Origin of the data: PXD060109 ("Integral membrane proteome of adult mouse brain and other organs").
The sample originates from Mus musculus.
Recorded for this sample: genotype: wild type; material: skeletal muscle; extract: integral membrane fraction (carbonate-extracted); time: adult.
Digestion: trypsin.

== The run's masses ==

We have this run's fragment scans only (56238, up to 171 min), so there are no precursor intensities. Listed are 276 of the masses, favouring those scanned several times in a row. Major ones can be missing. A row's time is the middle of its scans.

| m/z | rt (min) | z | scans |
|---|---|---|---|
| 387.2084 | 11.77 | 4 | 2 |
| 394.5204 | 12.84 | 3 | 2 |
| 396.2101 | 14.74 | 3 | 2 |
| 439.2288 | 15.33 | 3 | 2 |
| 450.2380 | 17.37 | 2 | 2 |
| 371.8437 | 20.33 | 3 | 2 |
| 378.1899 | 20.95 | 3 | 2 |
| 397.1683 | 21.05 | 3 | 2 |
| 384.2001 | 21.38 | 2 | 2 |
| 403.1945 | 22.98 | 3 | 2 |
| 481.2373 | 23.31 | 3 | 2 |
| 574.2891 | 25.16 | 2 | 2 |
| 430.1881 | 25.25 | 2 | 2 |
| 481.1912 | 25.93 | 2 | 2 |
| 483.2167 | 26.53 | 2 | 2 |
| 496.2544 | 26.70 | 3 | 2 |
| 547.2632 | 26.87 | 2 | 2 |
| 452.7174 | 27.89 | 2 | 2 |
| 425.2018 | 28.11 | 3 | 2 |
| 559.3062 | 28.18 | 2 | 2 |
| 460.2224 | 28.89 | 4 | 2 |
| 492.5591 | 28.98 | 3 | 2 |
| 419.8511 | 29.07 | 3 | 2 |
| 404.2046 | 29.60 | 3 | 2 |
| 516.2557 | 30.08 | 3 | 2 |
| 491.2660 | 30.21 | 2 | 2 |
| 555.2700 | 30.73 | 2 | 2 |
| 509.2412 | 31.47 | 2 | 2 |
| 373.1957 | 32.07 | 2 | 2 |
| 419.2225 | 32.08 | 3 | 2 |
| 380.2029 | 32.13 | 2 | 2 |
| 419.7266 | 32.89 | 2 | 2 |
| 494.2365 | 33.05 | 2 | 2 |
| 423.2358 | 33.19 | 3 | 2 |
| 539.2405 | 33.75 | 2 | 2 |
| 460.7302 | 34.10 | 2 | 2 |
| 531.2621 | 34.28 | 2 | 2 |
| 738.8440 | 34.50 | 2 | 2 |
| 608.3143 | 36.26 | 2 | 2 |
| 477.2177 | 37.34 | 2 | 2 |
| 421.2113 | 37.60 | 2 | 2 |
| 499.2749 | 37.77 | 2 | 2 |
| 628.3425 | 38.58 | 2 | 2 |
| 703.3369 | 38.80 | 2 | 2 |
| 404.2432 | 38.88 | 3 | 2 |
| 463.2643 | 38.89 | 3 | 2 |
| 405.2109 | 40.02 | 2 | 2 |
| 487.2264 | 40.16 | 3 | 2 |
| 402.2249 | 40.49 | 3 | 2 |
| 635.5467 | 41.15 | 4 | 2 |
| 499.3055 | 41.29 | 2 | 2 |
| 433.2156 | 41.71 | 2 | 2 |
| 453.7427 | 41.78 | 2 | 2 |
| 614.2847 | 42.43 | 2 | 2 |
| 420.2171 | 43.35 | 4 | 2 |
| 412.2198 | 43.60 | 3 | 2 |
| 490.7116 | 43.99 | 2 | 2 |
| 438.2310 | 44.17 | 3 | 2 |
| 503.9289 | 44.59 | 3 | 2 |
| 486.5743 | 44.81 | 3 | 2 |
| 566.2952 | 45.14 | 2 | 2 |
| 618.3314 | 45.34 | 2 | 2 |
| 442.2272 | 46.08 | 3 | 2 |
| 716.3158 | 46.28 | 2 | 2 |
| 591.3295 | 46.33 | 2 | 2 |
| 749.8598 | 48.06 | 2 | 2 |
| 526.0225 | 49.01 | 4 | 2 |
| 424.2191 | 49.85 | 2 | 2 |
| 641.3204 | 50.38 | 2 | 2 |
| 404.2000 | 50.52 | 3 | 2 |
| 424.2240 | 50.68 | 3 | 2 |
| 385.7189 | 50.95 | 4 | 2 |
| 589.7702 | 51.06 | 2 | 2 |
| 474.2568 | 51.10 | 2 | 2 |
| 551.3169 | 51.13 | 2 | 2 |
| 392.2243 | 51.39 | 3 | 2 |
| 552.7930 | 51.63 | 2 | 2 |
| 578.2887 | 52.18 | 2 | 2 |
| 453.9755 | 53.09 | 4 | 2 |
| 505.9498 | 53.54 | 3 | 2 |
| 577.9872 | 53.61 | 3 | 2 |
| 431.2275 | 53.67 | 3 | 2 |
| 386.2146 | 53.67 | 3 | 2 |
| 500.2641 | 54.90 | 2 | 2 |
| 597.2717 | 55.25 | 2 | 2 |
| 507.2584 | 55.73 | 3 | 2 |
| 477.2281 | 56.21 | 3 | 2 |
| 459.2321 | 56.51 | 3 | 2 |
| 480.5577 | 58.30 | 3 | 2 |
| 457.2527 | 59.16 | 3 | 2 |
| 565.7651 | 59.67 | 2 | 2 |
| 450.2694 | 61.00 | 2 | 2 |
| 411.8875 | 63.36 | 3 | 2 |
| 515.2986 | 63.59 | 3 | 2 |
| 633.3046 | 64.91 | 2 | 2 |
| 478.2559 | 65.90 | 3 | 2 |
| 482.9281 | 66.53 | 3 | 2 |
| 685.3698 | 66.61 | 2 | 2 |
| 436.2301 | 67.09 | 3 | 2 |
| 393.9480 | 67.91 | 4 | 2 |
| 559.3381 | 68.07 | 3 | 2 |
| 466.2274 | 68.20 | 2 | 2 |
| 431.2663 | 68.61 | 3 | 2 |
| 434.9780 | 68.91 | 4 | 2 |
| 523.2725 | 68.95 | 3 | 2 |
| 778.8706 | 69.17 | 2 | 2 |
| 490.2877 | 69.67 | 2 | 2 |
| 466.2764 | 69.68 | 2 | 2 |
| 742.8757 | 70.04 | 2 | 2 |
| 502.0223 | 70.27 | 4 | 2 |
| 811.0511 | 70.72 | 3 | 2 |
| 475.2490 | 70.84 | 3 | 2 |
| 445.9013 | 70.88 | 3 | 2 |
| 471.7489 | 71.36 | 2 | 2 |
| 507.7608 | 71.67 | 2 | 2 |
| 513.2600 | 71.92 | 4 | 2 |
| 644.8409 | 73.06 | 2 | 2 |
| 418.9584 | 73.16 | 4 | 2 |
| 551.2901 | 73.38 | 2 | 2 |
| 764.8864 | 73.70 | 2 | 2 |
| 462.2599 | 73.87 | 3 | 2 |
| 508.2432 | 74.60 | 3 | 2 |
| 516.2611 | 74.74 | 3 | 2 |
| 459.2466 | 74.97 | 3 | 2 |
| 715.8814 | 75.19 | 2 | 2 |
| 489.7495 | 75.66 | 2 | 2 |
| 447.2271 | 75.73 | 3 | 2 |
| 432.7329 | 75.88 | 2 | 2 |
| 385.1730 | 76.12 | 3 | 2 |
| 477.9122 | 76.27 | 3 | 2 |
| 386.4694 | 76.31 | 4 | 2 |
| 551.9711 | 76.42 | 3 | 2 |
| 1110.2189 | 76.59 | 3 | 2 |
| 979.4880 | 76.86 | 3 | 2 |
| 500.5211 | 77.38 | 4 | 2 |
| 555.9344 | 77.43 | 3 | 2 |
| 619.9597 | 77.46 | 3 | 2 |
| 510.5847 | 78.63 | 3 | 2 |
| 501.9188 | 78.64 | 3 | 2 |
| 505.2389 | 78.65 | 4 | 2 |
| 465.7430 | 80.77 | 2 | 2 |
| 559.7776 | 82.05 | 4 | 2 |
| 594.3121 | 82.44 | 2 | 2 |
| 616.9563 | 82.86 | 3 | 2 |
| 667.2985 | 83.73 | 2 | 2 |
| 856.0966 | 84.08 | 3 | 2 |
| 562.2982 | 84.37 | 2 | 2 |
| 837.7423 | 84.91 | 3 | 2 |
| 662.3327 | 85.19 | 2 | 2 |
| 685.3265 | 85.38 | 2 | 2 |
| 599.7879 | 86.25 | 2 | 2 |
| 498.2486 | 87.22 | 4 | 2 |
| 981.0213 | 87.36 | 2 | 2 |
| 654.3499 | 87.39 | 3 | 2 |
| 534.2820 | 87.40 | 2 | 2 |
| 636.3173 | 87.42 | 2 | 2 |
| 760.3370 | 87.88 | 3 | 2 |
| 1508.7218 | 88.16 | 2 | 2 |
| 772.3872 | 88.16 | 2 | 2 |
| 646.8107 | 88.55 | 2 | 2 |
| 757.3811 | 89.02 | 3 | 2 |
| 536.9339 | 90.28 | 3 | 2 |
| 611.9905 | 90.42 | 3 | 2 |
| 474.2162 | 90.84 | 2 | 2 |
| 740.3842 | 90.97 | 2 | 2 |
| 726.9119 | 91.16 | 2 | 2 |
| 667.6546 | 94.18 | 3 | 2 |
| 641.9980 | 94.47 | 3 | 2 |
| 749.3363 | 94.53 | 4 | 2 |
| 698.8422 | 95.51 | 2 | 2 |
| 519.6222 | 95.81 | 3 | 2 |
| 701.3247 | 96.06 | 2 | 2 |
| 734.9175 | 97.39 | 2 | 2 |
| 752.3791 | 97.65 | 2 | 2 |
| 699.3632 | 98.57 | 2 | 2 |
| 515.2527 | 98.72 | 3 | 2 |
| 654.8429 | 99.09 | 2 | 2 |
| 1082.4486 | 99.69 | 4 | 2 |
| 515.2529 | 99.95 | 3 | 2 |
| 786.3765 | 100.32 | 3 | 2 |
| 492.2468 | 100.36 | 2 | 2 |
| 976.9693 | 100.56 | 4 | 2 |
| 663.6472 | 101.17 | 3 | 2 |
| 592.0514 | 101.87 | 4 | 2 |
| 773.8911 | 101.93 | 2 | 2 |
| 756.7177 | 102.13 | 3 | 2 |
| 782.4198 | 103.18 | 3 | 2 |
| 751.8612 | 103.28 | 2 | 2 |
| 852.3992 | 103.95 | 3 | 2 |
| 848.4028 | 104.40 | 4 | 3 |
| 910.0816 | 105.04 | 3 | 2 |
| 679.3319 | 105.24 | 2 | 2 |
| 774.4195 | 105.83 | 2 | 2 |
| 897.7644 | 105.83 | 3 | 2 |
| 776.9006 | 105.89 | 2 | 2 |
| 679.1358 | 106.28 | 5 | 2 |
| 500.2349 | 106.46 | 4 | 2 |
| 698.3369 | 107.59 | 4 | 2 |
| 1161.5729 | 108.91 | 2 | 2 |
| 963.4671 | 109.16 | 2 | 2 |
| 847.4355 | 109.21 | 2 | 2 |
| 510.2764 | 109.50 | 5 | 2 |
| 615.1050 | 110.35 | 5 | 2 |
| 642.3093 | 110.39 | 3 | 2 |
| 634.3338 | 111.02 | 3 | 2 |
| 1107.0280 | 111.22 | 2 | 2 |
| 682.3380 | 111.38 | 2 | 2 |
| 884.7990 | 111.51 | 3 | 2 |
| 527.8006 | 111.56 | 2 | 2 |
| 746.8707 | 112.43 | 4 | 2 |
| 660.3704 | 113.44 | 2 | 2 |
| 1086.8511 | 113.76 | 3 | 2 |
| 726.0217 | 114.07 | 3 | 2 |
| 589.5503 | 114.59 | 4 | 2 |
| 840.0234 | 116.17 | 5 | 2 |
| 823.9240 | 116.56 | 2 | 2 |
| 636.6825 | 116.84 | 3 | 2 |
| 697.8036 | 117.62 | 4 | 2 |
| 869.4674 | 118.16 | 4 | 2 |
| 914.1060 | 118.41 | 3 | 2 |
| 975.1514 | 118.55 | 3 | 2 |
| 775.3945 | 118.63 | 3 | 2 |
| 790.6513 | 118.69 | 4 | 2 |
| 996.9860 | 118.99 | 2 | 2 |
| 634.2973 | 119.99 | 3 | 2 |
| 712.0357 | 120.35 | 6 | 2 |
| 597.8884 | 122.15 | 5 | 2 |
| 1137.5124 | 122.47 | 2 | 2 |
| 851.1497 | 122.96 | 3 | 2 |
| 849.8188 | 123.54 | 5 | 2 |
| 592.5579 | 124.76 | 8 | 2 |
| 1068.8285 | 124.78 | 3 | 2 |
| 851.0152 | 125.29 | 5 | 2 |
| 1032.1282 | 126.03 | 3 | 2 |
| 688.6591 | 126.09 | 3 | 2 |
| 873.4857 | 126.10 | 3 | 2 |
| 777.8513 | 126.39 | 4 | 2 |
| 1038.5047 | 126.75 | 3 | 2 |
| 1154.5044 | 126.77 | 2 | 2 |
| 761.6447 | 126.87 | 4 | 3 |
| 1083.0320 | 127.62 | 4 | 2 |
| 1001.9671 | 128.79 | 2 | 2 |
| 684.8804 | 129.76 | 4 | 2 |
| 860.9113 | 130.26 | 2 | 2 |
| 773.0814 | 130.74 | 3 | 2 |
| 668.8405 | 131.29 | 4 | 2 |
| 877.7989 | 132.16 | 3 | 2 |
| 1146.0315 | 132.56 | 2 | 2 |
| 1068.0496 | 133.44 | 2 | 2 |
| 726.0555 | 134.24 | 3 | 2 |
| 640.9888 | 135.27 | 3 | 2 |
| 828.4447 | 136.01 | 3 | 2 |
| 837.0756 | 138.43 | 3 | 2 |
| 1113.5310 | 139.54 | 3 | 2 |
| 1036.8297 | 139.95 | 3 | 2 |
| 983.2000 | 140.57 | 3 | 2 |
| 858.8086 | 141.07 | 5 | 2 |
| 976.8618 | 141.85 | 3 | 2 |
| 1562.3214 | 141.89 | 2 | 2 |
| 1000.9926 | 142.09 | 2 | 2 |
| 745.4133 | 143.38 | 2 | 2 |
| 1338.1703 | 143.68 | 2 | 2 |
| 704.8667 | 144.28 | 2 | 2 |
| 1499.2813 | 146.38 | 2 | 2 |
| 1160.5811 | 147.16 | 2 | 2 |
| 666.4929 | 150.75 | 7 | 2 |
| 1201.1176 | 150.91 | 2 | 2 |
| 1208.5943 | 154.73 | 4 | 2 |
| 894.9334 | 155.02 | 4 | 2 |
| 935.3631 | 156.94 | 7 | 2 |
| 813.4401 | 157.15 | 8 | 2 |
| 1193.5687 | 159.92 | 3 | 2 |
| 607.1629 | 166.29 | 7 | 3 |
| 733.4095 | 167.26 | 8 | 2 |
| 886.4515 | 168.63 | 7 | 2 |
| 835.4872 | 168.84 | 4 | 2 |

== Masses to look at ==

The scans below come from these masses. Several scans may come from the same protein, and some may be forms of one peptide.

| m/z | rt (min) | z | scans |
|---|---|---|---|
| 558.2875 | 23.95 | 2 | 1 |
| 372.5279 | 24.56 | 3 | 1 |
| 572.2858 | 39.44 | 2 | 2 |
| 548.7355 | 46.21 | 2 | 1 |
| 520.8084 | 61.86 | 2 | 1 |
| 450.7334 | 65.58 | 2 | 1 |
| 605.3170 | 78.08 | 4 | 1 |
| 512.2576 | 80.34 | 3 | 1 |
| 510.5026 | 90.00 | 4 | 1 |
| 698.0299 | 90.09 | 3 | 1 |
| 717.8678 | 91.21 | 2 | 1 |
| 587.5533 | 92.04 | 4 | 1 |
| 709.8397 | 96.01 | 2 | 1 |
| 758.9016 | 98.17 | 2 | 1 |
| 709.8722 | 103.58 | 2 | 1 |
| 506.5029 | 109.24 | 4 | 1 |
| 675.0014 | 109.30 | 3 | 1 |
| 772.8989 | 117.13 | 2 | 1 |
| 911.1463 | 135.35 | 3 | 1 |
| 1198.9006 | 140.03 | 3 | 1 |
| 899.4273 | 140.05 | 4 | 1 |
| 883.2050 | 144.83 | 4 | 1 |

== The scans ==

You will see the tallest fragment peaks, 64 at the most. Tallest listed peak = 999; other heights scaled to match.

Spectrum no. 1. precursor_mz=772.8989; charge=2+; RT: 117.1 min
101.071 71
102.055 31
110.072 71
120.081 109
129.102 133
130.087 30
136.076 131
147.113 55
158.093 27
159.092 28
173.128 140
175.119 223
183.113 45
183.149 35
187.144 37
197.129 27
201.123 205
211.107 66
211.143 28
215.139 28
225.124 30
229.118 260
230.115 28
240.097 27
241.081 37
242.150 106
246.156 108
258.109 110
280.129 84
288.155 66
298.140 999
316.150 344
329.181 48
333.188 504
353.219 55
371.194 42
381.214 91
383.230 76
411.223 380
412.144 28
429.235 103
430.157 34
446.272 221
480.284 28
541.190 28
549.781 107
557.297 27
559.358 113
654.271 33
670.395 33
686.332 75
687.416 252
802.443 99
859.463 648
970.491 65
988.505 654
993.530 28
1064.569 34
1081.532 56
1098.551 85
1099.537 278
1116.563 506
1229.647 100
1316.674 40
Candidates, best first:
#1 [Formyl]-SLSLQEGDQLLSAR: 85%
#2 S[Formyl]LSLQEGDQLLSAR: 5%
Localization is not certain.
Source protein: Periaxin (Prx, O55103)
Peak identities (top candidate): 298.140: b3-H2O, 988.505: y9, 859.463: y8, 1116.563: y10, 333.188: y3, 411.223: b4-H2O, 316.150: b3, 229.118: b2, 687.416: y6, 175.119: y1, 446.272: y4, 201.123: a2, 559.358: y5, 258.109: int(QE), 246.156: y2, 549.781: y10-H2O²⁺, 242.150: int(LQ), 429.235: b4, 1229.647: y11, 802.443: y7, 1098.551: y10-H2O, 686.332: b6, 101.071: Q immonium, 288.155: a3, 211.107: b2-H2O, 970.491: y9-H2O, 329.181: int(SLQ), 371.194: int(LQE), 1316.674: y12, 430.157: int(QEGD), 670.395: y6-NH3, 102.055: E immonium, 230.115: int(QE-CO), 557.297: b5, 158.093: y1-NH3, 240.097: int(QE-H2O)

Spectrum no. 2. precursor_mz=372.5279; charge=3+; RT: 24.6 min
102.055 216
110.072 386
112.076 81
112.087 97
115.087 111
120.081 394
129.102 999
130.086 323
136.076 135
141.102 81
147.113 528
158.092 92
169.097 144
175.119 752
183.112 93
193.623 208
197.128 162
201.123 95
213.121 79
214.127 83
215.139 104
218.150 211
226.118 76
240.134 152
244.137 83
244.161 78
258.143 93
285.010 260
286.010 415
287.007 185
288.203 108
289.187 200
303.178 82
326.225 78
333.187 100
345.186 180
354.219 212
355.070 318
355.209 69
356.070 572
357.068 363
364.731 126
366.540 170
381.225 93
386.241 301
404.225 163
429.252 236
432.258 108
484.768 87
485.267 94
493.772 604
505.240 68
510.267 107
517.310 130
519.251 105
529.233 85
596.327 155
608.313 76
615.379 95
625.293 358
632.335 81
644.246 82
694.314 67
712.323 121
Candidates, best first:
#1 ELREDSPAAK: 99%
Source protein: Periaxin (Prx, O55103)
Peak identities: 129.102: y1-H2O, 493.772: y9²⁺, 147.113: y1, 625.293: b5-H2O, 130.086: y1-NH3, 386.241: y4, 102.055: a1, 218.150: y2, 193.623: y4²⁺, 289.187: y3, 240.134: int(PAA), 712.323: b6-H2O, 510.267: b4-H2O, 215.139: a2, 112.087: R-NH3 immonium, 201.123: y2-NH3, 381.225: b3-H2O

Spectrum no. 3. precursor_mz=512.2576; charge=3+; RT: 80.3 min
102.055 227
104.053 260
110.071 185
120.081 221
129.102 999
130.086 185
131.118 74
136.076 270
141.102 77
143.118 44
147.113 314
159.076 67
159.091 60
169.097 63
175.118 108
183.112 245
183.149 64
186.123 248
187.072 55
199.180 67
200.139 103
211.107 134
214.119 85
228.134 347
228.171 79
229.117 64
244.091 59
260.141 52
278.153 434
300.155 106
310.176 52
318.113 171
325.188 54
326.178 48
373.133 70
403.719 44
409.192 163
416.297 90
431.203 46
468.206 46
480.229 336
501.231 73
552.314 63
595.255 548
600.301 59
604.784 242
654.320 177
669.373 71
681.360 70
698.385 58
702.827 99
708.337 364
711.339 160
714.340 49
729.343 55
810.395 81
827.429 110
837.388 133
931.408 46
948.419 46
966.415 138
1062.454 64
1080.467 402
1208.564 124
Candidates, best first:
#1 LNVKNEELDAMMK: 99%
Source protein: Myosin regulatory light chain 11 (Myl11, P97457)
Peak identities: 129.102: y1-H2O, 595.255: y5, 278.153: y2, 1080.467: y9, 708.337: y6, 228.134: b2, 480.229: y4, 147.113: y1, 104.053: M immonium, 186.123: int(NV-CO), 604.784: y10²⁺, 102.055: E immonium, 130.086: y1-NH3, 654.320: y11²⁺, 318.113: int(DAM), 409.192: y3, 711.339: y12²⁺, 966.415: y8, 211.107: b2-NH3, 837.388: y7, 1208.564: y10, 827.429: b7, 300.155: int(LDA), 200.139: a2, 702.827: y12-NH3²⁺, 214.119: int(NV), 810.395: b7-NH3, 228.171: int(VK), 501.231: int(KNEE), 373.133: int(NEE), 681.360: b6-NH3, 159.076: int(DA-CO), 1062.454: y9-H2O, 229.117: int(LD), 552.314: b5-NH3, 244.091: int(NE), 698.385: b6, 187.072: int(DA), 310.176: b3-NH3, 260.141: y2-H2O, 948.419: y8-H2O

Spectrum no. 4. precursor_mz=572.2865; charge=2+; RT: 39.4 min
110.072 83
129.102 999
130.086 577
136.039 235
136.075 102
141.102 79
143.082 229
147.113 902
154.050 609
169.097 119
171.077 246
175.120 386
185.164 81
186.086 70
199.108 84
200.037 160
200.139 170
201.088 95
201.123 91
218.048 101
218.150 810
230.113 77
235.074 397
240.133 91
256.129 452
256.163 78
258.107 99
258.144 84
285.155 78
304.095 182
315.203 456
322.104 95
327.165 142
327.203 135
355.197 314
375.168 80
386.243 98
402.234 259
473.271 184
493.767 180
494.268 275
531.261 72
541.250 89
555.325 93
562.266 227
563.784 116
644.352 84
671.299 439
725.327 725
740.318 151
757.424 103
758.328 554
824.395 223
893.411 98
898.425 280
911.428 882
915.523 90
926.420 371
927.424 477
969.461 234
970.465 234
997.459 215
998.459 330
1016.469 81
Relative to scan 2, this peptide measures about 28.00 Da heavier. Recurring here: scan 2's y1, y2, y4 and y9²⁺.
Candidates, best first:
#1 [Formyl]-ELREDSPAAK: 85%
Source protein: Periaxin (Prx, O55103)
Peak identities: 129.102: y1-H2O, 147.113: y1, 218.150: y2, 130.086: y1-NH3, 758.328: b6, 256.129: int(SPA), 671.299: b5, 926.420: b8, 898.425: a8, 970.465: a9 isotope, 969.461: a9, 997.459: b9, 473.271: y5, 493.767: y9²⁺, 200.139: y2-H2O, 740.318: b6-H2O, 327.165: int(SPAA), 386.243: y4, 240.133: int(PAA), 201.123: y2-NH3

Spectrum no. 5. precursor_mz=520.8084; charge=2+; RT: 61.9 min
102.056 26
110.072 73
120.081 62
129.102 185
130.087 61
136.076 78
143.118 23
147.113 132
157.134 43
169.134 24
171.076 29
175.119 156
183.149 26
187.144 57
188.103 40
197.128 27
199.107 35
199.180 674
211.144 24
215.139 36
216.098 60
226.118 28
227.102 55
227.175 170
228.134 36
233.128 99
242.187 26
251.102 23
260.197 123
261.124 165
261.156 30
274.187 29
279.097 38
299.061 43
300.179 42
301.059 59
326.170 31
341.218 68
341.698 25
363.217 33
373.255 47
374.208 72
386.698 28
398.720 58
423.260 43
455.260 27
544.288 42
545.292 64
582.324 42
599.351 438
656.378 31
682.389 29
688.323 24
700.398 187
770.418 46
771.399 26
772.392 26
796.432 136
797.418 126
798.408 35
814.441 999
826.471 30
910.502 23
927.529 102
Candidates, best first:
#1 IINTPEVVR: 99%
Source protein: EH domain-containing protein 1 (Ehd1, Q9WVK4)
Peak identities: 814.441: y7, 199.180: a2, 599.351: y5, 700.398: y6, 227.175: b2, 175.119: y1, 796.432: y7-H2O, 797.418: y7-NH3, 927.529: y8, 341.218: b3, 216.098: int(NT), 398.720: y7-H2O²⁺, 227.102: int(PE), 373.255: y3, 582.324: y5-NH3, 300.179: y5²⁺, 188.103: int(NT-CO), 228.134: int(IN), 199.107: int(TP), 326.170: int(PEV), 274.187: y2, 682.389: y6-H2O, 455.260: y8-H2O²⁺, 102.056: E immonium, 341.698: y6-H2O²⁺, 910.502: y8-NH3

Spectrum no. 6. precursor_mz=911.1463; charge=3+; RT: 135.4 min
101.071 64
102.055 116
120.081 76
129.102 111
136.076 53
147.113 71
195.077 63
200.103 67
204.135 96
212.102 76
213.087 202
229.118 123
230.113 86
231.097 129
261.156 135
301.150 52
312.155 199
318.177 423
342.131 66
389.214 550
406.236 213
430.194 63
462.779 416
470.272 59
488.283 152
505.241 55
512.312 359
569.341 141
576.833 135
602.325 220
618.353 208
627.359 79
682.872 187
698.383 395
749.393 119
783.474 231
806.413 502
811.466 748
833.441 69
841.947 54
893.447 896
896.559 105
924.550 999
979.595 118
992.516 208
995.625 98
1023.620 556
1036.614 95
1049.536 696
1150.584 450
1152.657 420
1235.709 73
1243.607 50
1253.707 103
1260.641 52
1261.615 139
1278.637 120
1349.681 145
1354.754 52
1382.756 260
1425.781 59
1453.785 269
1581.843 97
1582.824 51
Candidates, best first:
#1 RAELVEIIVETEAQTGVSGFNVAGGGK: 99%
Source protein: Periaxin (Prx, O55103)
Peak identities: 924.550: b8, 893.447: y10, 811.466: b7, 1049.536: y12, 1023.620: b9, 389.214: y5, 806.413: y9, 1150.584: y13, 318.177: y4, 1152.657: b10, 462.779: b8²⁺, 698.383: b6, 512.312: b9²⁺, 1453.785: b13, 1382.756: b12, 783.474: a7, 602.325: y7, 406.236: b7²⁺, 618.353: b11-H2O²⁺, 992.516: y11, 213.087: int(ET-H2O), 682.872: b12-H2O²⁺, 488.283: y6, 1349.681: y15, 569.341: b5, 1261.615: y14-NH3, 261.156: y3, 576.833: b10²⁺, 231.097: int(ET), 229.118: int(VE), 1278.637: y14, 749.393: y8, 102.055: E immonium, 129.102: y1-H2O, 896.559: a8, 1253.707: b11, 995.625: a9, 1581.843: b14, 204.135: y2, 230.113: int(QT), 627.359: b11²⁺, 212.102: int(QT-H2O), 120.081: F immonium, 1235.709: b11-H2O, 147.113: y1, 833.441: b15-NH3²⁺, 200.103: int(AQ), 101.071: Q immonium, 430.194: int(TEAQ), 470.272: b4, 841.947: b15²⁺, 1354.754: a12, 1260.641: y14-H2O, 301.150: y4-NH3

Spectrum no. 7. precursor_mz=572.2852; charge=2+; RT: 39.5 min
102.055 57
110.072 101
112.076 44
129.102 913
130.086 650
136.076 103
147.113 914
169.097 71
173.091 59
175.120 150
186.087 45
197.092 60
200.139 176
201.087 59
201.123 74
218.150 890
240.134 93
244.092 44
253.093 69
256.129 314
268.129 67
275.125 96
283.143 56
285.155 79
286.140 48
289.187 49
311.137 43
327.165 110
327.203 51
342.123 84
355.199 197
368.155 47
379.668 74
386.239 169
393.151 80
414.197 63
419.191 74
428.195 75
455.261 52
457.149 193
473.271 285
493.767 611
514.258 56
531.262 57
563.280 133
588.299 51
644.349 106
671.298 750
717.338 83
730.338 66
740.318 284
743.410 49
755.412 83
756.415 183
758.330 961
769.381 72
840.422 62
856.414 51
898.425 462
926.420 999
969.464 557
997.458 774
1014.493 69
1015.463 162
The same precursor as scan 4 and at about the same time. Shared peaks include scan 4's b6, b8, b9, y1, y2, y4, y5 and y9²⁺.
Candidates, best first:
#1 [Formyl]-ELREDSPAAK: 90%
Source protein: Periaxin (Prx, O55103)
Peak identities: 926.420: b8, 758.330: b6, 147.113: y1, 129.102: y1-H2O, 218.150: y2, 997.458: b9, 671.298: b5, 130.086: y1-NH3, 493.767: y9²⁺, 969.464: a9, 898.425: a8, 256.129: int(SPA), 473.271: y5, 740.318: b6-H2O, 200.139: y2-H2O, 386.239: y4, 563.280: parent-H2O²⁺, 327.165: int(SPAA), 240.134: int(PAA), 717.338: y7, 428.195: b7²⁺, 419.191: b7-H2O²⁺, 201.123: y2-NH3, 379.668: b6²⁺, 169.097: int(PA), 730.338: a6, 102.055: E immonium, 514.258: int(LRED), 455.261: y5-H2O, 588.299: y6, 856.414: y8-NH3, 289.187: y3, 286.140: y6-NH3²⁺

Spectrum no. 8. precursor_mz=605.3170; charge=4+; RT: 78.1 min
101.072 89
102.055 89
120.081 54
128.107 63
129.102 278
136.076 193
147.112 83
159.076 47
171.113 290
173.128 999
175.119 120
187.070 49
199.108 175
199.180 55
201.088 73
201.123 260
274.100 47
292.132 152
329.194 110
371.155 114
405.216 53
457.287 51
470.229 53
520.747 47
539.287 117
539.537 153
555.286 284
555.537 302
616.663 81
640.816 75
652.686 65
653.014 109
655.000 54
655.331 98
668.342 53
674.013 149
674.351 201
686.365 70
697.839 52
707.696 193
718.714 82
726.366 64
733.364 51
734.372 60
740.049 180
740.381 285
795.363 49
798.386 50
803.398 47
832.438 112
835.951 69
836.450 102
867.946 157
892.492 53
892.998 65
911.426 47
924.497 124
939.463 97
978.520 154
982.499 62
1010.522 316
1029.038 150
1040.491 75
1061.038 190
Candidates, best first:
#1 TVPTGDLALRPGTVSGYEM[Oxidation]KGPR: 99%
Source protein: Periaxin (Prx, O55103)
Peak identities: 173.128: a2, 1010.522: y19²⁺, 171.113: int(PT-CO), 740.381: y21³⁺ isotope, 555.286: y15³⁺, 201.123: b2, 674.351: y19³⁺ isotope, 136.076: Y immonium, 707.696: y20³⁺, 1061.038: y20²⁺, 740.049: y21³⁺, 199.108: int(PT), 867.946: y16²⁺, 978.520: y19-CH4SO²⁺, 1029.038: y20-CH4SO²⁺, 674.013: y19³⁺, 924.497: y17²⁺, 175.119: y1, 371.155: int(PTGD), 832.438: y15²⁺, 329.194: y3, 836.450: y16-CH4SO²⁺ isotope, 655.331: y18³⁺ isotope, 102.055: E immonium, 616.663: y17³⁺, 1040.491: y9, 835.951: y16-CH4SO²⁺, 892.998: y17-CH4SO²⁺ isotope, 655.000: y18³⁺, 892.492: y17-CH4SO²⁺, 697.839: y13²⁺, 733.364: y6, 457.287: y4, 520.747: y9²⁺, 159.076: int(TG)

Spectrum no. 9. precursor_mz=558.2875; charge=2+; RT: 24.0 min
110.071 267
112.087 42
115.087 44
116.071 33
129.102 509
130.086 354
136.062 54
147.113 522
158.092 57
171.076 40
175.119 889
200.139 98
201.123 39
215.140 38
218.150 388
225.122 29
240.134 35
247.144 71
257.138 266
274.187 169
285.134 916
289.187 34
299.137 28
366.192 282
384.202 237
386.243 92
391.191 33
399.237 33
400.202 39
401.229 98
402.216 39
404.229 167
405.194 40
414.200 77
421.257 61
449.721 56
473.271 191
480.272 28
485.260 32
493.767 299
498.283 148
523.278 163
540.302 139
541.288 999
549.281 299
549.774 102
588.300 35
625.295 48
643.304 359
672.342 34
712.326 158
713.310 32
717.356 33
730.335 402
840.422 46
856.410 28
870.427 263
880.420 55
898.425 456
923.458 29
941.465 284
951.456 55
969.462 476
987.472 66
Same neutral mass as scan 2, at another charge. Recurring here: scan 2's y1, y2, y3, y4 and y9²⁺.
Candidates, best first:
#1 ELREDSPAAK: 99%
Source protein: Periaxin (Prx, O55103)
Peak identities: 147.113: y1, 129.102: y1-H2O, 969.462: b9, 898.425: b8, 730.335: b6, 218.150: y2, 643.304: b5, 130.086: y1-NH3, 549.281: parent-H2O²⁺, 493.767: y9²⁺, 941.465: a9, 870.427: a8, 473.271: y5, 712.326: b6-H2O, 549.774: parent-NH3²⁺, 200.139: y2-H2O, 386.243: y4, 414.200: b7²⁺, 449.721: b8²⁺, 880.420: b8-H2O, 951.456: b9-H2O, 625.295: b5-H2O, 112.087: R-NH3 immonium, 405.194: b7-H2O²⁺, 201.123: y2-NH3, 215.140: a2, 588.300: y6, 240.134: int(PAA), 289.187: y3, 399.237: b3, 713.310: b6-NH3, 225.122: b2-H2O, 856.410: y8-NH3

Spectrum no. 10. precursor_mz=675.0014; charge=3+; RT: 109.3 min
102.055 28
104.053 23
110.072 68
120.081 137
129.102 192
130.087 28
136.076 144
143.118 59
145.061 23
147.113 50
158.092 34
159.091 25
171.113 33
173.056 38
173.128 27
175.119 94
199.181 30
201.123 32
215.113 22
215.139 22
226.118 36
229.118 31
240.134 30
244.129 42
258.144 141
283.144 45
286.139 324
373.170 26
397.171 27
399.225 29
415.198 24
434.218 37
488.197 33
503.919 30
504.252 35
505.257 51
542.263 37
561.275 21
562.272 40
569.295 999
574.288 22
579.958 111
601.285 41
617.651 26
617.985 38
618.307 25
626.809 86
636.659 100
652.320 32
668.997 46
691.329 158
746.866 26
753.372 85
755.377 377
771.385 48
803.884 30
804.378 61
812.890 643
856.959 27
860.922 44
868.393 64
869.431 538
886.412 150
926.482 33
Candidates, best first:
#1 DGIIDKEDLRDTFAAMGR: 99%
Source protein: Myosin regulatory light chain 11 (Myl11, P97457)
Peak identities: 569.295: y10²⁺, 812.890: y14²⁺, 869.431: y15²⁺, 755.377: y13²⁺, 286.139: b3, 691.329: y12²⁺, 886.412: b8, 258.144: a3, 120.081: F immonium, 579.958: y15³⁺, 636.659: y17³⁺, 175.119: y1, 626.809: y11²⁺, 753.372: y7, 868.393: y8, 804.378: y14-NH3²⁺, 143.118: int(GI-CO), 505.257: y5, 771.385: b7, 668.997: parent-H2O³⁺, 860.922: y15-NH3²⁺, 244.129: int(DK), 617.985: y16³⁺ isotope, 173.056: b2, 434.218: y4, 158.092: y1-NH3, 171.113: int(GI), 488.197: int(DKED), 652.320: y6, 201.123: int(ID-CO), 229.118: int(ID), 803.884: y14-H2O²⁺, 399.225: b4, 102.055: E immonium, 373.170: int(DKE), 617.651: y16³⁺, 746.866: y13-NH3²⁺, 145.061: a2, 104.053: M immonium, 215.113: y2-NH3

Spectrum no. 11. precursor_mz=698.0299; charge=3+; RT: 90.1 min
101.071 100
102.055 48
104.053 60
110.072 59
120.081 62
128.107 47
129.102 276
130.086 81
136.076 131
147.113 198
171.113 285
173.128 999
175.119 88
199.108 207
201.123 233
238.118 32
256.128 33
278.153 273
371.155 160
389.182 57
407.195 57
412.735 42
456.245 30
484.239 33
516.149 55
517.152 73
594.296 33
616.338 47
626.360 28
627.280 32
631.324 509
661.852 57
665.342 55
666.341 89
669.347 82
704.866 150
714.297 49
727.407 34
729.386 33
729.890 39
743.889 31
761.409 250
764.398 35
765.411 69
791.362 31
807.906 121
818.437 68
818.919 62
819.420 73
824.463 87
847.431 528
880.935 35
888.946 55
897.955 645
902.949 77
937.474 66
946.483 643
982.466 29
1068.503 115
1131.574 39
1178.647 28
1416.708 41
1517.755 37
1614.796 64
Compared with scan 8, the neutral mass is about 326.17 Da lighter. Recurring here: that scan's b2. Shifted by that mass, divided by the ion's charge: that scan's y6 to 407.195 (y3 here), y15²⁺ to 669.347 (y12²⁺ here), y16²⁺ to 704.866 (y13²⁺ here), y17²⁺ to 761.409 (y14²⁺ here), y19²⁺ to 847.431 (y16²⁺ here).
Candidates, best first:
#1 TVPTGDLALRPGTVSGYEMK: 99%
Source protein: Periaxin (Prx, O55103)
Peak identities: 173.128: a2, 897.955: y17²⁺, 946.483: y18²⁺, 847.431: y16²⁺, 631.324: y18³⁺, 171.113: int(PT-CO), 129.102: y1-H2O, 278.153: y2, 761.409: y14²⁺, 201.123: b2, 199.108: int(PT), 147.113: y1, 371.155: int(PTGD), 704.866: y13²⁺, 136.076: Y immonium, 1068.503: y10, 666.341: b7-H2O, 669.347: y12²⁺, 130.086: y1-NH3, 819.420: y15²⁺ isotope, 937.474: y18-H2O²⁺, 818.919: y15²⁺, 104.053: M immonium, 389.182: y3-H2O, 407.195: y3, 888.946: y17-H2O²⁺, 102.055: E immonium, 256.128: int(PTG), 484.239: int(PTGDL), 627.280: y5, 238.118: int(PTG-H2O), 456.245: b5, 1178.647: b12

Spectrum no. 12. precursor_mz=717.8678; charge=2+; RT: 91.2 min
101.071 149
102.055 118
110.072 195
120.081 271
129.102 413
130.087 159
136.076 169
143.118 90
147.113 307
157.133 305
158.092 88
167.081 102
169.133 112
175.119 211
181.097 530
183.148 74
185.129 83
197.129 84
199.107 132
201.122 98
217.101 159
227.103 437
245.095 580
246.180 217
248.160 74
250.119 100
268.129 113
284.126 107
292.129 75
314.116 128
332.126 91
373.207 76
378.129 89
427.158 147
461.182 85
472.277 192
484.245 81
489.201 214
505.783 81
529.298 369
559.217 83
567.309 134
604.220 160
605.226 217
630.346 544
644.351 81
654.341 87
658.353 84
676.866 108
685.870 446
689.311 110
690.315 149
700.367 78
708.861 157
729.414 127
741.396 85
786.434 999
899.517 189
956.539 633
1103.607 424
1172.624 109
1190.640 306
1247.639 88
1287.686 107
Candidates, best first:
#1 M[Oxidation]PSFGIGVTGPEVK: 99%
Source protein: a variant or close relative of Periaxin (Prx, O55103)
Peak identities: 786.434: y8, 956.539: y10, 245.095: b2, 630.346: y6, 181.097: b2-CH4SO, 685.870: parent-CH4SO²⁺, 227.103: int(PE), 1103.607: y11, 129.102: y1-H2O, 529.298: y5, 147.113: y1, 1190.640: y12, 120.081: F immonium, 246.180: y2, 472.277: y4, 899.517: y9, 217.101: a2, 130.087: y1-NH3, 708.861: parent-H2O²⁺, 199.107: int(PE-CO), 314.116: b3-H2O, 729.414: y7, 102.055: E immonium, 268.129: b3-CH4SO, 1172.624: y12-H2O, 1287.686: y13, 284.126: int(GPE), 201.122: int(VT), 332.126: b3, 461.182: b4-H2O, 741.396: b8-CH4SO, 644.351: y13²⁺, 292.129: int(SFG)

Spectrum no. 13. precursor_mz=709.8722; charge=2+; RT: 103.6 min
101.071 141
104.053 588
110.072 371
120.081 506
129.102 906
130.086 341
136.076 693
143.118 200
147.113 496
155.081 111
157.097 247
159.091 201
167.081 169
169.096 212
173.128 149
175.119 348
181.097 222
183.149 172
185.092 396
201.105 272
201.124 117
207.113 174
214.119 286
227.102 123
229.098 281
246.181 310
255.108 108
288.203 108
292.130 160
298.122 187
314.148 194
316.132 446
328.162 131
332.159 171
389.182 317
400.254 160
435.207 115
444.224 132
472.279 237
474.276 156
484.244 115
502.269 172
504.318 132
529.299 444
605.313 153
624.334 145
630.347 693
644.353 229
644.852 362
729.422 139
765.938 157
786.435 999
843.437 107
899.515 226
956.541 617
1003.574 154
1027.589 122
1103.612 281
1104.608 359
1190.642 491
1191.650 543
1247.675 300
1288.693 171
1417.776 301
Relative to scan 12, the neutral mass is about 15.99 Da lighter. Recurring here: that scan's y6, y7, y8, y9, y10, y11, y12 and y13²⁺. Moved by the same mass: that scan's b2 to 229.098, b3 to 316.132.
Candidates, best first:
#1 MPSFGIGVTGPEVK: 99%
Source protein: a variant or close relative of Periaxin (Prx, O55103)
Peak identities: 786.435: y8, 129.102: y1-H2O, 630.347: y6, 956.541: y10, 104.053: M immonium, 1191.650: y12 isotope, 120.081: F immonium, 147.113: y1, 1190.642: y12, 316.132: b3, 529.299: y5, 185.092: int(PS), 1104.608: y11 isotope, 130.086: y1-NH3, 389.182: int(PSFG), 246.181: y2, 229.098: b2, 1103.612: y11, 201.105: a2, 157.097: int(GV), 472.279: y4, 644.353: y13²⁺, 899.515: y9, 314.148: int(PSF-H2O), 298.122: b3-H2O, 502.269: int(PSFGI), 332.159: int(PSF), 167.081: int(PS-H2O), 292.130: int(SFG), 173.128: int(VT-CO), 729.422: y7, 227.102: int(PE), 201.124: int(VT), 155.081: int(GP)

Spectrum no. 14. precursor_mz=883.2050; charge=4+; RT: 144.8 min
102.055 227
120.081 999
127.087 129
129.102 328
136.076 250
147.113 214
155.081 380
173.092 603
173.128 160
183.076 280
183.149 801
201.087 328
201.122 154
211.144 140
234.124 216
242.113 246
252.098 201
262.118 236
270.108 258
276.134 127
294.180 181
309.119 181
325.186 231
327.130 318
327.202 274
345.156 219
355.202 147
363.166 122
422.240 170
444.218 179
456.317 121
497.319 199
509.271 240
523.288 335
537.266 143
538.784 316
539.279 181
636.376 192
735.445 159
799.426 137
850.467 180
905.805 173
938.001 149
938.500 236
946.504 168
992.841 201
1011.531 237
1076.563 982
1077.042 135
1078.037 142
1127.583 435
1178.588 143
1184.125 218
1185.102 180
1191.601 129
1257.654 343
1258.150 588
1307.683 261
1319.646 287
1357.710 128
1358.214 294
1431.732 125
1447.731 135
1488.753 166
Candidates, best first:
#1 EASGPINFTVFLTMFGEKLKGADPEDVITGAFK: 99%
Source protein: Myosin regulatory light chain 11 (Myl11, P97457)
Peak identities: 120.081: F immonium, 1076.563: y10, 183.149: int(PI-CO), 173.092: a2, 1258.150: y23²⁺ isotope, 1127.583: y21²⁺, 155.081: int(GP), 1257.654: y23²⁺, 523.288: y5, 201.087: b2, 129.102: y1-H2O, 327.130: b4-H2O, 538.784: y10²⁺, 1358.214: y25²⁺ isotope, 1319.646: y13, 183.076: b2-H2O, 270.108: b3-H2O, 242.113: int(SGP), 1011.531: y19²⁺, 262.118: int(NF), 938.500: y18²⁺ isotope, 325.186: int(PIN), 102.055: a1, 345.156: int(NFT-H2O), 1184.125: y22²⁺, 234.124: int(NF-CO), 147.113: y1, 636.376: y6, 294.180: y2, 850.467: y8, 422.240: y4, 173.128: int(TV-CO), 735.445: y7, 201.122: int(TV), 938.001: y18²⁺, 537.266: b6-H2O, 211.144: int(PI), 1077.042: y20²⁺, 1447.731: y14, 1191.601: y11, 127.087: int(GP-CO), 1357.710: y25²⁺, 276.134: int(GAF), 363.166: int(NFT)

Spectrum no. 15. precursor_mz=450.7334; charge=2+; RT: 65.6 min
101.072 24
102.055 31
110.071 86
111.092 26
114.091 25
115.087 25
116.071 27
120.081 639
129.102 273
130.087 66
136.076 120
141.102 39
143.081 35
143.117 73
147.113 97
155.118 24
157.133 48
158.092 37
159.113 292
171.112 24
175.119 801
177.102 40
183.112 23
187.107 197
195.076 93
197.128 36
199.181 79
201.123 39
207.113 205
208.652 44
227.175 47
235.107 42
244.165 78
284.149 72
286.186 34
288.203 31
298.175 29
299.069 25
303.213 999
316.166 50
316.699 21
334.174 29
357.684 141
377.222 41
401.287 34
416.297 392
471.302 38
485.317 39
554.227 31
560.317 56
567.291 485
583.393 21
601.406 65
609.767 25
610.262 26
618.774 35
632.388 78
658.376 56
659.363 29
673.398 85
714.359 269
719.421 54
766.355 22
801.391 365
Candidates, best first:
#1 VSFC[Trioxidation]LKR: 90%
Source protein: Periaxin (Prx, O55103)
Peak identities: 303.213: y2, 175.119: y1, 120.081: F immonium, 567.291: y4, 416.297: y3, 801.391: y6, 159.113: a2, 714.359: y5, 207.113: int(SF-CO), 187.107: b2, 357.684: y5²⁺, 284.149: y4²⁺, 316.166: b3-H2O, 235.107: int(SF), 158.092: y1-NH3, 286.186: y2-NH3, 334.174: b3, 299.069: int(FC[Trioxidation])

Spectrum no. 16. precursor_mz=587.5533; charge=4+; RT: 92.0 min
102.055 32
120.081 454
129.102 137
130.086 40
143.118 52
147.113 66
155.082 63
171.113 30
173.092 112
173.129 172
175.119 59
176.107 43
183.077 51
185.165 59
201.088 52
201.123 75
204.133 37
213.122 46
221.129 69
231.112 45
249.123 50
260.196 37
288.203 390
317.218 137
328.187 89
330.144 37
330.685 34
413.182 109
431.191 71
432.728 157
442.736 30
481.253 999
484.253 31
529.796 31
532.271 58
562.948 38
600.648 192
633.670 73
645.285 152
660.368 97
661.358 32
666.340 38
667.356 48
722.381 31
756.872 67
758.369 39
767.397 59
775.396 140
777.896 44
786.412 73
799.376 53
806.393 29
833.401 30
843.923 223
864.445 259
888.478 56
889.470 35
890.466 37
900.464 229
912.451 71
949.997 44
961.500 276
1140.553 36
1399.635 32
Candidates, best first:
#1 EAFTVIDQNRDGIIDKEDLR: 99%
Source protein: Myosin regulatory light chain 11 (Myl11, P97457)
Peak identities: 120.081: F immonium, 288.203: y2, 900.464: y15²⁺, 843.923: y14²⁺, 600.648: y15³⁺, 173.129: int(TV-CO), 775.396: y6, 173.092: a2, 660.368: y5, 328.187: int(VID), 201.123: int(TV), 786.412: y13²⁺, 633.670: y16³⁺, 431.191: b4-H2O, 221.129: int(FT-CO), 175.119: y1, 532.271: y4, 888.478: y7, 201.088: b2, 143.118: int(GI-CO), 183.077: b2-H2O, 249.123: int(FT), 667.356: y17³⁺, 231.112: int(FT-H2O), 949.997: y16²⁺, 777.896: b14-H2O²⁺, 758.369: b7-H2O, 562.948: y14³⁺, 330.144: b3-H2O, 330.685: y5²⁺, 102.055: a1, 661.358: b6, 529.796: y9²⁺, 722.381: y12²⁺, 171.113: int(GI)

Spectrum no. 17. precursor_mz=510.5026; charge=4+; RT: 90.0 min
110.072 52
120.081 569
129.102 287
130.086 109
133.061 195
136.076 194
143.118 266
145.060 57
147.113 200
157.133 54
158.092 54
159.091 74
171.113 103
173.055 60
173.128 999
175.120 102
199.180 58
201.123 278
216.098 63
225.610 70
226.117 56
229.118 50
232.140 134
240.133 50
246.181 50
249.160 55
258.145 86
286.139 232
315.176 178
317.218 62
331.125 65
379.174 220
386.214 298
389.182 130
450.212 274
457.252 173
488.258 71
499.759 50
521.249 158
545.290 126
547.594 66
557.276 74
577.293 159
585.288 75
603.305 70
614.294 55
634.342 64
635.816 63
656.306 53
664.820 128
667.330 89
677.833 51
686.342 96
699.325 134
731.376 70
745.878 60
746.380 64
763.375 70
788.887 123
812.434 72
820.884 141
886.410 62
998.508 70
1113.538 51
Compared with scan 10, this peptide measures about 16.00 Da heavier. Shared peaks include scan 10's b2, b3, b8 and y1. Shifted by that mass, divided by the ion's charge: scan 10's y4 to 450.212, y5 to 521.249, y10²⁺ to 577.293, y12²⁺ to 699.325, y13²⁺ to 763.375.
Candidates, best first:
#1 DGIIDKEDLRDTFAAM[Oxidation]GR: 99%
Source protein: Myosin regulatory light chain 11 (Myl11, P97457)
Peak identities: 120.081: F immonium, 386.214: y4-CH4SO, 450.212: y4, 286.139: b3, 379.174: y3, 315.176: y3-CH4SO, 457.252: y5-CH4SO, 577.293: y10²⁺, 521.249: y5, 820.884: y14²⁺, 699.325: y12²⁺, 232.140: y2, 545.290: y10-CH4SO²⁺, 788.887: y14-CH4SO²⁺, 175.120: y1, 686.342: b12²⁺, 667.330: y12-CH4SO²⁺, 258.145: a3, 585.288: y15³⁺, 763.375: y13²⁺, 731.376: y13-CH4SO²⁺, 225.610: y4²⁺, 547.594: y14³⁺, 635.816: b11²⁺, 886.410: b8, 173.055: b2, 145.060: a2, 158.092: y1-NH3, 677.833: b12-NH3²⁺

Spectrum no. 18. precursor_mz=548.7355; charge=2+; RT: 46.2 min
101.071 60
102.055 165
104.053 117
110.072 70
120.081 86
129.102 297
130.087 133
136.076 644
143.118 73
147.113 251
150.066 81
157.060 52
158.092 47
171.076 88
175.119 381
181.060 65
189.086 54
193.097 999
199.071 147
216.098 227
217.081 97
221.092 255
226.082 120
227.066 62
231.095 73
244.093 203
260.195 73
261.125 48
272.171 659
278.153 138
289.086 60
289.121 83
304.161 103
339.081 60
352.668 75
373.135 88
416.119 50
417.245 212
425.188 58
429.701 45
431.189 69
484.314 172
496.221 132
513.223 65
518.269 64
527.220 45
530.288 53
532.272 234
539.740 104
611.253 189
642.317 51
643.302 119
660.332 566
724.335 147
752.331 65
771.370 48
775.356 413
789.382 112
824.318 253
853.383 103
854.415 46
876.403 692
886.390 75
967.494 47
Candidates, best first:
#1 NEELDAM[Oxidation]MK: 95%
Source protein: Myosin regulatory light chain 11 (Myl11, P97457)
Peak identities: 129.102: y1-H2O, 147.113: y1, 216.098: a2, 244.093: b2, 611.253: y5, 102.055: E immonium, 724.335: y6, 278.153: y2, 130.087: y1-NH3, 496.221: y4, 226.082: b2-H2O, 104.053: M immonium, 789.382: y7-CH4SO, 853.383: y7, 373.135: b3, 227.066: b2-NH3, 425.188: y3, 261.125: y2-NH3
Another precursor seems to contribute: GYTDQDLER (2+), giving 175.119: y1, 221.092: b2, 304.161: y2, 417.245: y3, 532.272: y4, 660.332: y5, 775.356: y6, 876.403: y7

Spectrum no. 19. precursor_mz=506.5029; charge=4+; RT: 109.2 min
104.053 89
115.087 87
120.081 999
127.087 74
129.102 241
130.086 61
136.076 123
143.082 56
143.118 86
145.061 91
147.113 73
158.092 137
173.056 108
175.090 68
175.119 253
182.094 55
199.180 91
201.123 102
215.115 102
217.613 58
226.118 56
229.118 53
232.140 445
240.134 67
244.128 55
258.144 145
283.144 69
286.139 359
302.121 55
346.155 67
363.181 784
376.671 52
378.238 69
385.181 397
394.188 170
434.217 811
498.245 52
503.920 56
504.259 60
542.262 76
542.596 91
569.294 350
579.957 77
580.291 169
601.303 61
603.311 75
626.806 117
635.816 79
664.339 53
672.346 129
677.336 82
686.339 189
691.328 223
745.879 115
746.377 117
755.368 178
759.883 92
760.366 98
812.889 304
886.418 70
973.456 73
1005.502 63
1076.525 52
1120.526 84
Same neutral mass as scan 10, at another charge and at about the same time. Shared peaks include that scan's b8, y1, y4, y10²⁺, y11²⁺, y12²⁺, y14²⁺ and y15³⁺.
Candidates, best first:
#1 DGIIDKEDLRDTFAAMGR: 99%
Source protein: Myosin regulatory light chain 11 (Myl11, P97457)
Peak identities: 120.081: F immonium, 434.217: y4, 363.181: y3, 232.140: y2, 286.139: b3, 569.294: y10²⁺, 812.889: y14²⁺, 175.119: y1, 691.328: y12²⁺, 686.339: b12²⁺, 258.144: a3, 158.092: y1-NH3, 746.377: y13-H2O²⁺, 626.806: y11²⁺, 173.056: b2, 201.123: int(ID-CO), 215.115: y2-NH3, 542.596: y14³⁺ isotope, 145.061: a2, 104.053: M immonium, 115.087: int(AA-CO), 677.336: b12-H2O²⁺, 635.816: b11²⁺, 579.957: y15³⁺, 542.262: y14³⁺, 886.418: b8, 346.155: y3-NH3, 504.259: y13³⁺ isotope, 217.613: y4²⁺, 503.920: y13³⁺, 143.082: int(AA), 182.094: y3²⁺, 244.128: int(DK), 229.118: int(ID)

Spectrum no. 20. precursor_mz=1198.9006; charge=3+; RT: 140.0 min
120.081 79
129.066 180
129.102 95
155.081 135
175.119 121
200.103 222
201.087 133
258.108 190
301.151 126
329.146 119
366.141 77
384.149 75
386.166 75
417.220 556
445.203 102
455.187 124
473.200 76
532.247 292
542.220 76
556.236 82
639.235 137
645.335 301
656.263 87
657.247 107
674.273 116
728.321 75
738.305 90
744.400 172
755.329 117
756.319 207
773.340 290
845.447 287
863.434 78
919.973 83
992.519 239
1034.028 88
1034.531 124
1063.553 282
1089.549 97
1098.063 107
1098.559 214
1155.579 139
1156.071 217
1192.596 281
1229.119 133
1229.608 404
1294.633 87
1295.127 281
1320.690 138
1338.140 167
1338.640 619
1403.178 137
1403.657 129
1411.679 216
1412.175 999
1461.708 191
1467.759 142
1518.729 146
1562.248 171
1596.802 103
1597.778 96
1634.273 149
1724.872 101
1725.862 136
Candidates, best first:
#1 AGAEGSSNVFSMFDQTQIQEFKEAFTVIDQNR: 99%
Source protein: Myosin regulatory light chain 11 (Myl11, P97457)
Peak identities: 417.220: y3, 645.335: y5, 532.247: y4, 773.340: b9, 845.447: y7, 1063.553: y9, 1192.596: y10, 992.519: y8, 200.103: b3, 1411.679: y23²⁺, 1098.559: y18²⁺ isotope, 756.319: b9-NH3, 258.108: int(QE), 129.066: b2, 744.400: y6, 1338.140: y22²⁺, 1467.759: y12, 1155.579: y19²⁺, 1320.690: y11, 1725.862: y14 isotope, 201.087: int(AE), 301.151: a4, 1034.531: y17²⁺ isotope, 455.187: b6-H2O, 175.119: y1, 329.146: b4, 755.329: b9-H2O, 674.273: b8, 657.247: b8-NH3, 1098.063: y18²⁺, 1596.802: y13, 445.203: a6, 1724.872: y14, 1089.549: y18-NH3²⁺, 1034.028: y17²⁺, 656.263: b8-H2O, 1294.633: y21²⁺, 120.081: F immonium, 542.220: b7-H2O, 473.200: b6, 386.166: b5

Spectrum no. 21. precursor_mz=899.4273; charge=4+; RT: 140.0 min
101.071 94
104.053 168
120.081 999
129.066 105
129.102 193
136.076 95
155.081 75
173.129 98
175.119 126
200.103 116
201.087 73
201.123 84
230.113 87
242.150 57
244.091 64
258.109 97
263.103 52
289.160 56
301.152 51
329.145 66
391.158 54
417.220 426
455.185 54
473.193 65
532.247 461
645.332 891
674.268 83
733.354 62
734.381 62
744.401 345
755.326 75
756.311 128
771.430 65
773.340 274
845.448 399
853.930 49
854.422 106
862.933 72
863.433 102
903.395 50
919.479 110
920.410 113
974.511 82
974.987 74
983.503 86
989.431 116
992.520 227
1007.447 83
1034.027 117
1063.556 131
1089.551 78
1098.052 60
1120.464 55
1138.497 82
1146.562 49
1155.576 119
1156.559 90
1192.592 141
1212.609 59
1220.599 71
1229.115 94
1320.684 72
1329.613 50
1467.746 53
Same neutral mass as scan 20, in a different charge state and at about the same time. Recurring here: scan 20's y8, y9, y10, y11, y12, y17²⁺, y18²⁺ and y19²⁺.
Candidates, best first:
#1 AGAEGSSNVFSMFDQTQIQEFKEAFTVIDQNR: 99%
Source protein: Myosin regulatory light chain 11 (Myl11, P97457)
Peak identities: 120.081: F immonium, 645.332: y5, 532.247: y4, 417.220: y3, 845.448: y7, 744.401: y6, 773.340: b9, 992.520: y8, 104.053: M immonium, 1192.592: y10, 1063.556: y9, 756.311: b9-NH3, 175.119: y1, 1155.576: y19²⁺, 1034.027: y17²⁺, 989.431: b11-H2O, 200.103: b3, 920.410: b10, 919.479: y15²⁺, 854.422: y14-NH3²⁺, 129.066: b2, 863.433: y14²⁺ isotope, 173.129: int(TV-CO), 258.109: int(QE), 101.071: a2, 1229.115: y20²⁺, 230.113: int(QT), 983.503: y16²⁺, 201.123: int(TV), 674.268: b8, 1007.447: b11, 974.511: y8-H2O, 1138.497: b12, 1089.551: y18-NH3²⁺, 755.326: b9-H2O, 974.987: y16-NH3²⁺, 201.087: int(AE), 862.933: y14²⁺, 1320.684: y11, 1220.599: y20-NH3²⁺, 329.145: b4, 473.193: b6, 244.091: int(DQ), 734.381: y12²⁺, 1098.052: y18²⁺, 242.150: int(QI), 289.160: y2, 1120.464: b12-H2O, 391.158: int(FDQ), 455.185: b6-H2O, 1467.746: y12, 263.103: int(FD), 301.152: a4, 903.395: b10-NH3, 1329.613: y22-NH3²⁺, 1146.562: y19-H2O²⁺, 853.930: y14-H2O²⁺

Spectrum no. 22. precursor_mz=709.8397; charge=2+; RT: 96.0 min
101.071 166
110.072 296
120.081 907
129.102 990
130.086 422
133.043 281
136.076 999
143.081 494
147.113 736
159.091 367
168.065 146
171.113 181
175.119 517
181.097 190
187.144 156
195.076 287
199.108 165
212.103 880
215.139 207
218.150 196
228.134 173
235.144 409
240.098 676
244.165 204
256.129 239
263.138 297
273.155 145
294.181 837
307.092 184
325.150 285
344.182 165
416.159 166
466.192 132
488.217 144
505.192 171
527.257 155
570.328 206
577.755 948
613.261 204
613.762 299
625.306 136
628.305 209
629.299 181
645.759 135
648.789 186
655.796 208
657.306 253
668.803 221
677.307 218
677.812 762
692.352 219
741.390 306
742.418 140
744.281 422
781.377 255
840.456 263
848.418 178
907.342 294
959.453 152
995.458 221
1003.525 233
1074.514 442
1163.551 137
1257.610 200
Candidates, best first:
#1 [Formyl]-NIC[Carbamidomethyl]YVITHGDAK: 85%
Source protein: Myosin regulatory light chain 11 (Myl11, P97457)
Peak identities: 136.076: Y immonium, 129.102: y1-H2O, 147.113: y1, 130.086: y1-NH3, 741.390: y7, 110.072: H immonium, 133.043: C(cam) immonium, 840.456: y8, 256.129: b2, 1003.525: y9, 628.305: y6, 218.150: y2, 228.134: a2, 416.159: b3, 527.257: y5, 1163.551: y10

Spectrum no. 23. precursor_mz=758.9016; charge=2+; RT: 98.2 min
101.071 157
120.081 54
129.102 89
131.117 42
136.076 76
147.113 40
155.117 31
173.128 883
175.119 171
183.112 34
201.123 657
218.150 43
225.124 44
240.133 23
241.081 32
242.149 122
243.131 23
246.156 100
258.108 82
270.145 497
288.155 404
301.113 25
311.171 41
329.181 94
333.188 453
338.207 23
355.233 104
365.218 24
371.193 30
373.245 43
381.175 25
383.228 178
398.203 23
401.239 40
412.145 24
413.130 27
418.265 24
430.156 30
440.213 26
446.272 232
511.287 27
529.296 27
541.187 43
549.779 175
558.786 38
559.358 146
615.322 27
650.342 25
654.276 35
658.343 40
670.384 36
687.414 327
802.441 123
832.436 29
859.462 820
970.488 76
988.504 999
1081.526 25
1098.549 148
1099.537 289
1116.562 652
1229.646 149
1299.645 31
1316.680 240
Relative to scan 1, this peptide measures about 27.99 Da lighter. The peaks in common include that scan's y5, y6, y7, y8, y9, y10, y11 and y12. Moved by the same mass: scan 1's b2 to 201.123, b3 to 288.155, b4 to 401.239, b5 to 529.296, b6 to 658.343.
Candidates, best first:
#1 SLSLQEGDQLLSAR: 99%
Source protein: Periaxin (Prx, O55103)
Peak identities: 988.504: y9, 173.128: a2, 859.462: y8, 201.123: b2, 1116.562: y10, 270.145: b3-H2O, 333.188: y3, 288.155: b3, 687.414: y6, 1099.537: y10-NH3, 1316.680: y12, 446.272: y4, 383.228: b4-H2O, 549.779: y10-H2O²⁺, 175.119: y1, 101.071: Q immonium, 1229.646: y11, 1098.549: y10-H2O, 559.358: y5, 802.441: y7, 242.149: int(LQ), 355.233: int(QLL), 246.156: y2, 329.181: int(SLQ), 258.108: int(QE), 970.488: y9-H2O, 373.245: a4, 311.171: int(SLQ-H2O), 658.343: b6, 401.239: b4, 558.786: y10²⁺, 670.384: y6-NH3, 183.112: b2-H2O, 1299.645: y12-NH3, 371.193: int(LQE), 430.156: int(QEGD), 529.296: b5, 615.322: y11²⁺, 511.287: b5-H2O, 301.113: int(GDQ)

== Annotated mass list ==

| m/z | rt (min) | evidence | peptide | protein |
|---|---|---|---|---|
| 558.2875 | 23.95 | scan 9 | ELREDSPAAK | Prx |
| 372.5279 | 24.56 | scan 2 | ELREDSPAAK | Prx |
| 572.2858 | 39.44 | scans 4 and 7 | [Formyl]-ELREDSPAAK | Prx |
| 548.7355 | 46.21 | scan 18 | NEELDAM[Oxidation]MK | Myl11 |
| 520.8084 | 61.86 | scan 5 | IINTPEVVR | Ehd1 |
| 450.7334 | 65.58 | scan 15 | VSFC[Trioxidation]LKR | Prx |
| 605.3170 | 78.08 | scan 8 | TVPTGDLALRPGTVSGYEM[Oxidation]KGPR | Prx |
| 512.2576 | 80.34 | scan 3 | LNVKNEELDAMMK | Myl11 |
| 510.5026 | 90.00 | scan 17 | DGIIDKEDLRDTFAAM[Oxidation]GR | Myl11 |
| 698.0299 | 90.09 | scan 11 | TVPTGDLALRPGTVSGYEMK | Prx |
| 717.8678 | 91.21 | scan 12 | M[Oxidation]PSFGIGVTGPEVK | a variant or close relative of Prx |
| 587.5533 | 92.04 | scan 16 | EAFTVIDQNRDGIIDKEDLR | Myl11 |
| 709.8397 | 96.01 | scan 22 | [Formyl]-NIC[Carbamidomethyl]YVITHGDAK | Myl11 |
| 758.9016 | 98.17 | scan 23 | SLSLQEGDQLLSAR | Prx |
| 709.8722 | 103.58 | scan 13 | MPSFGIGVTGPEVK | a variant or close relative of Prx |
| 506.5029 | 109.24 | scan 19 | DGIIDKEDLRDTFAAMGR | Myl11 |
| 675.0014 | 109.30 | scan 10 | DGIIDKEDLRDTFAAMGR | Myl11 |
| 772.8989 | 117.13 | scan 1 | [Formyl]-SLSLQEGDQLLSAR (site uncertain) | Prx |
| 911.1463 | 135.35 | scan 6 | RAELVEIIVETEAQTGVSGFNVAGGGK | Prx |
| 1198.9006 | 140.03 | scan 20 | AGAEGSSNVFSMFDQTQIQEFKEAFTVIDQNR | Myl11 |
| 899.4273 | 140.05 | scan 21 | AGAEGSSNVFSMFDQTQIQEFKEAFTVIDQNR | Myl11 |
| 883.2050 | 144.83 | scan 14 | EASGPINFTVFLTMFGEKLKGADPEDVITGAFK | Myl11 |

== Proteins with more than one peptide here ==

- Scans 1, 2, 4, 6, 7, 8, 9, 11, 12, 13, 15 and 23: 7 peptides of Periaxin (Prx, O55103) or of its close relatives.
- Scans 3, 10, 14, 16, 17, 18, 19, 20, 21 and 22: 7 peptides of Myosin regulatory light chain 11 (Myl11, P97457). These scans cover residues 10-105 and 155-166 of its 169 residues.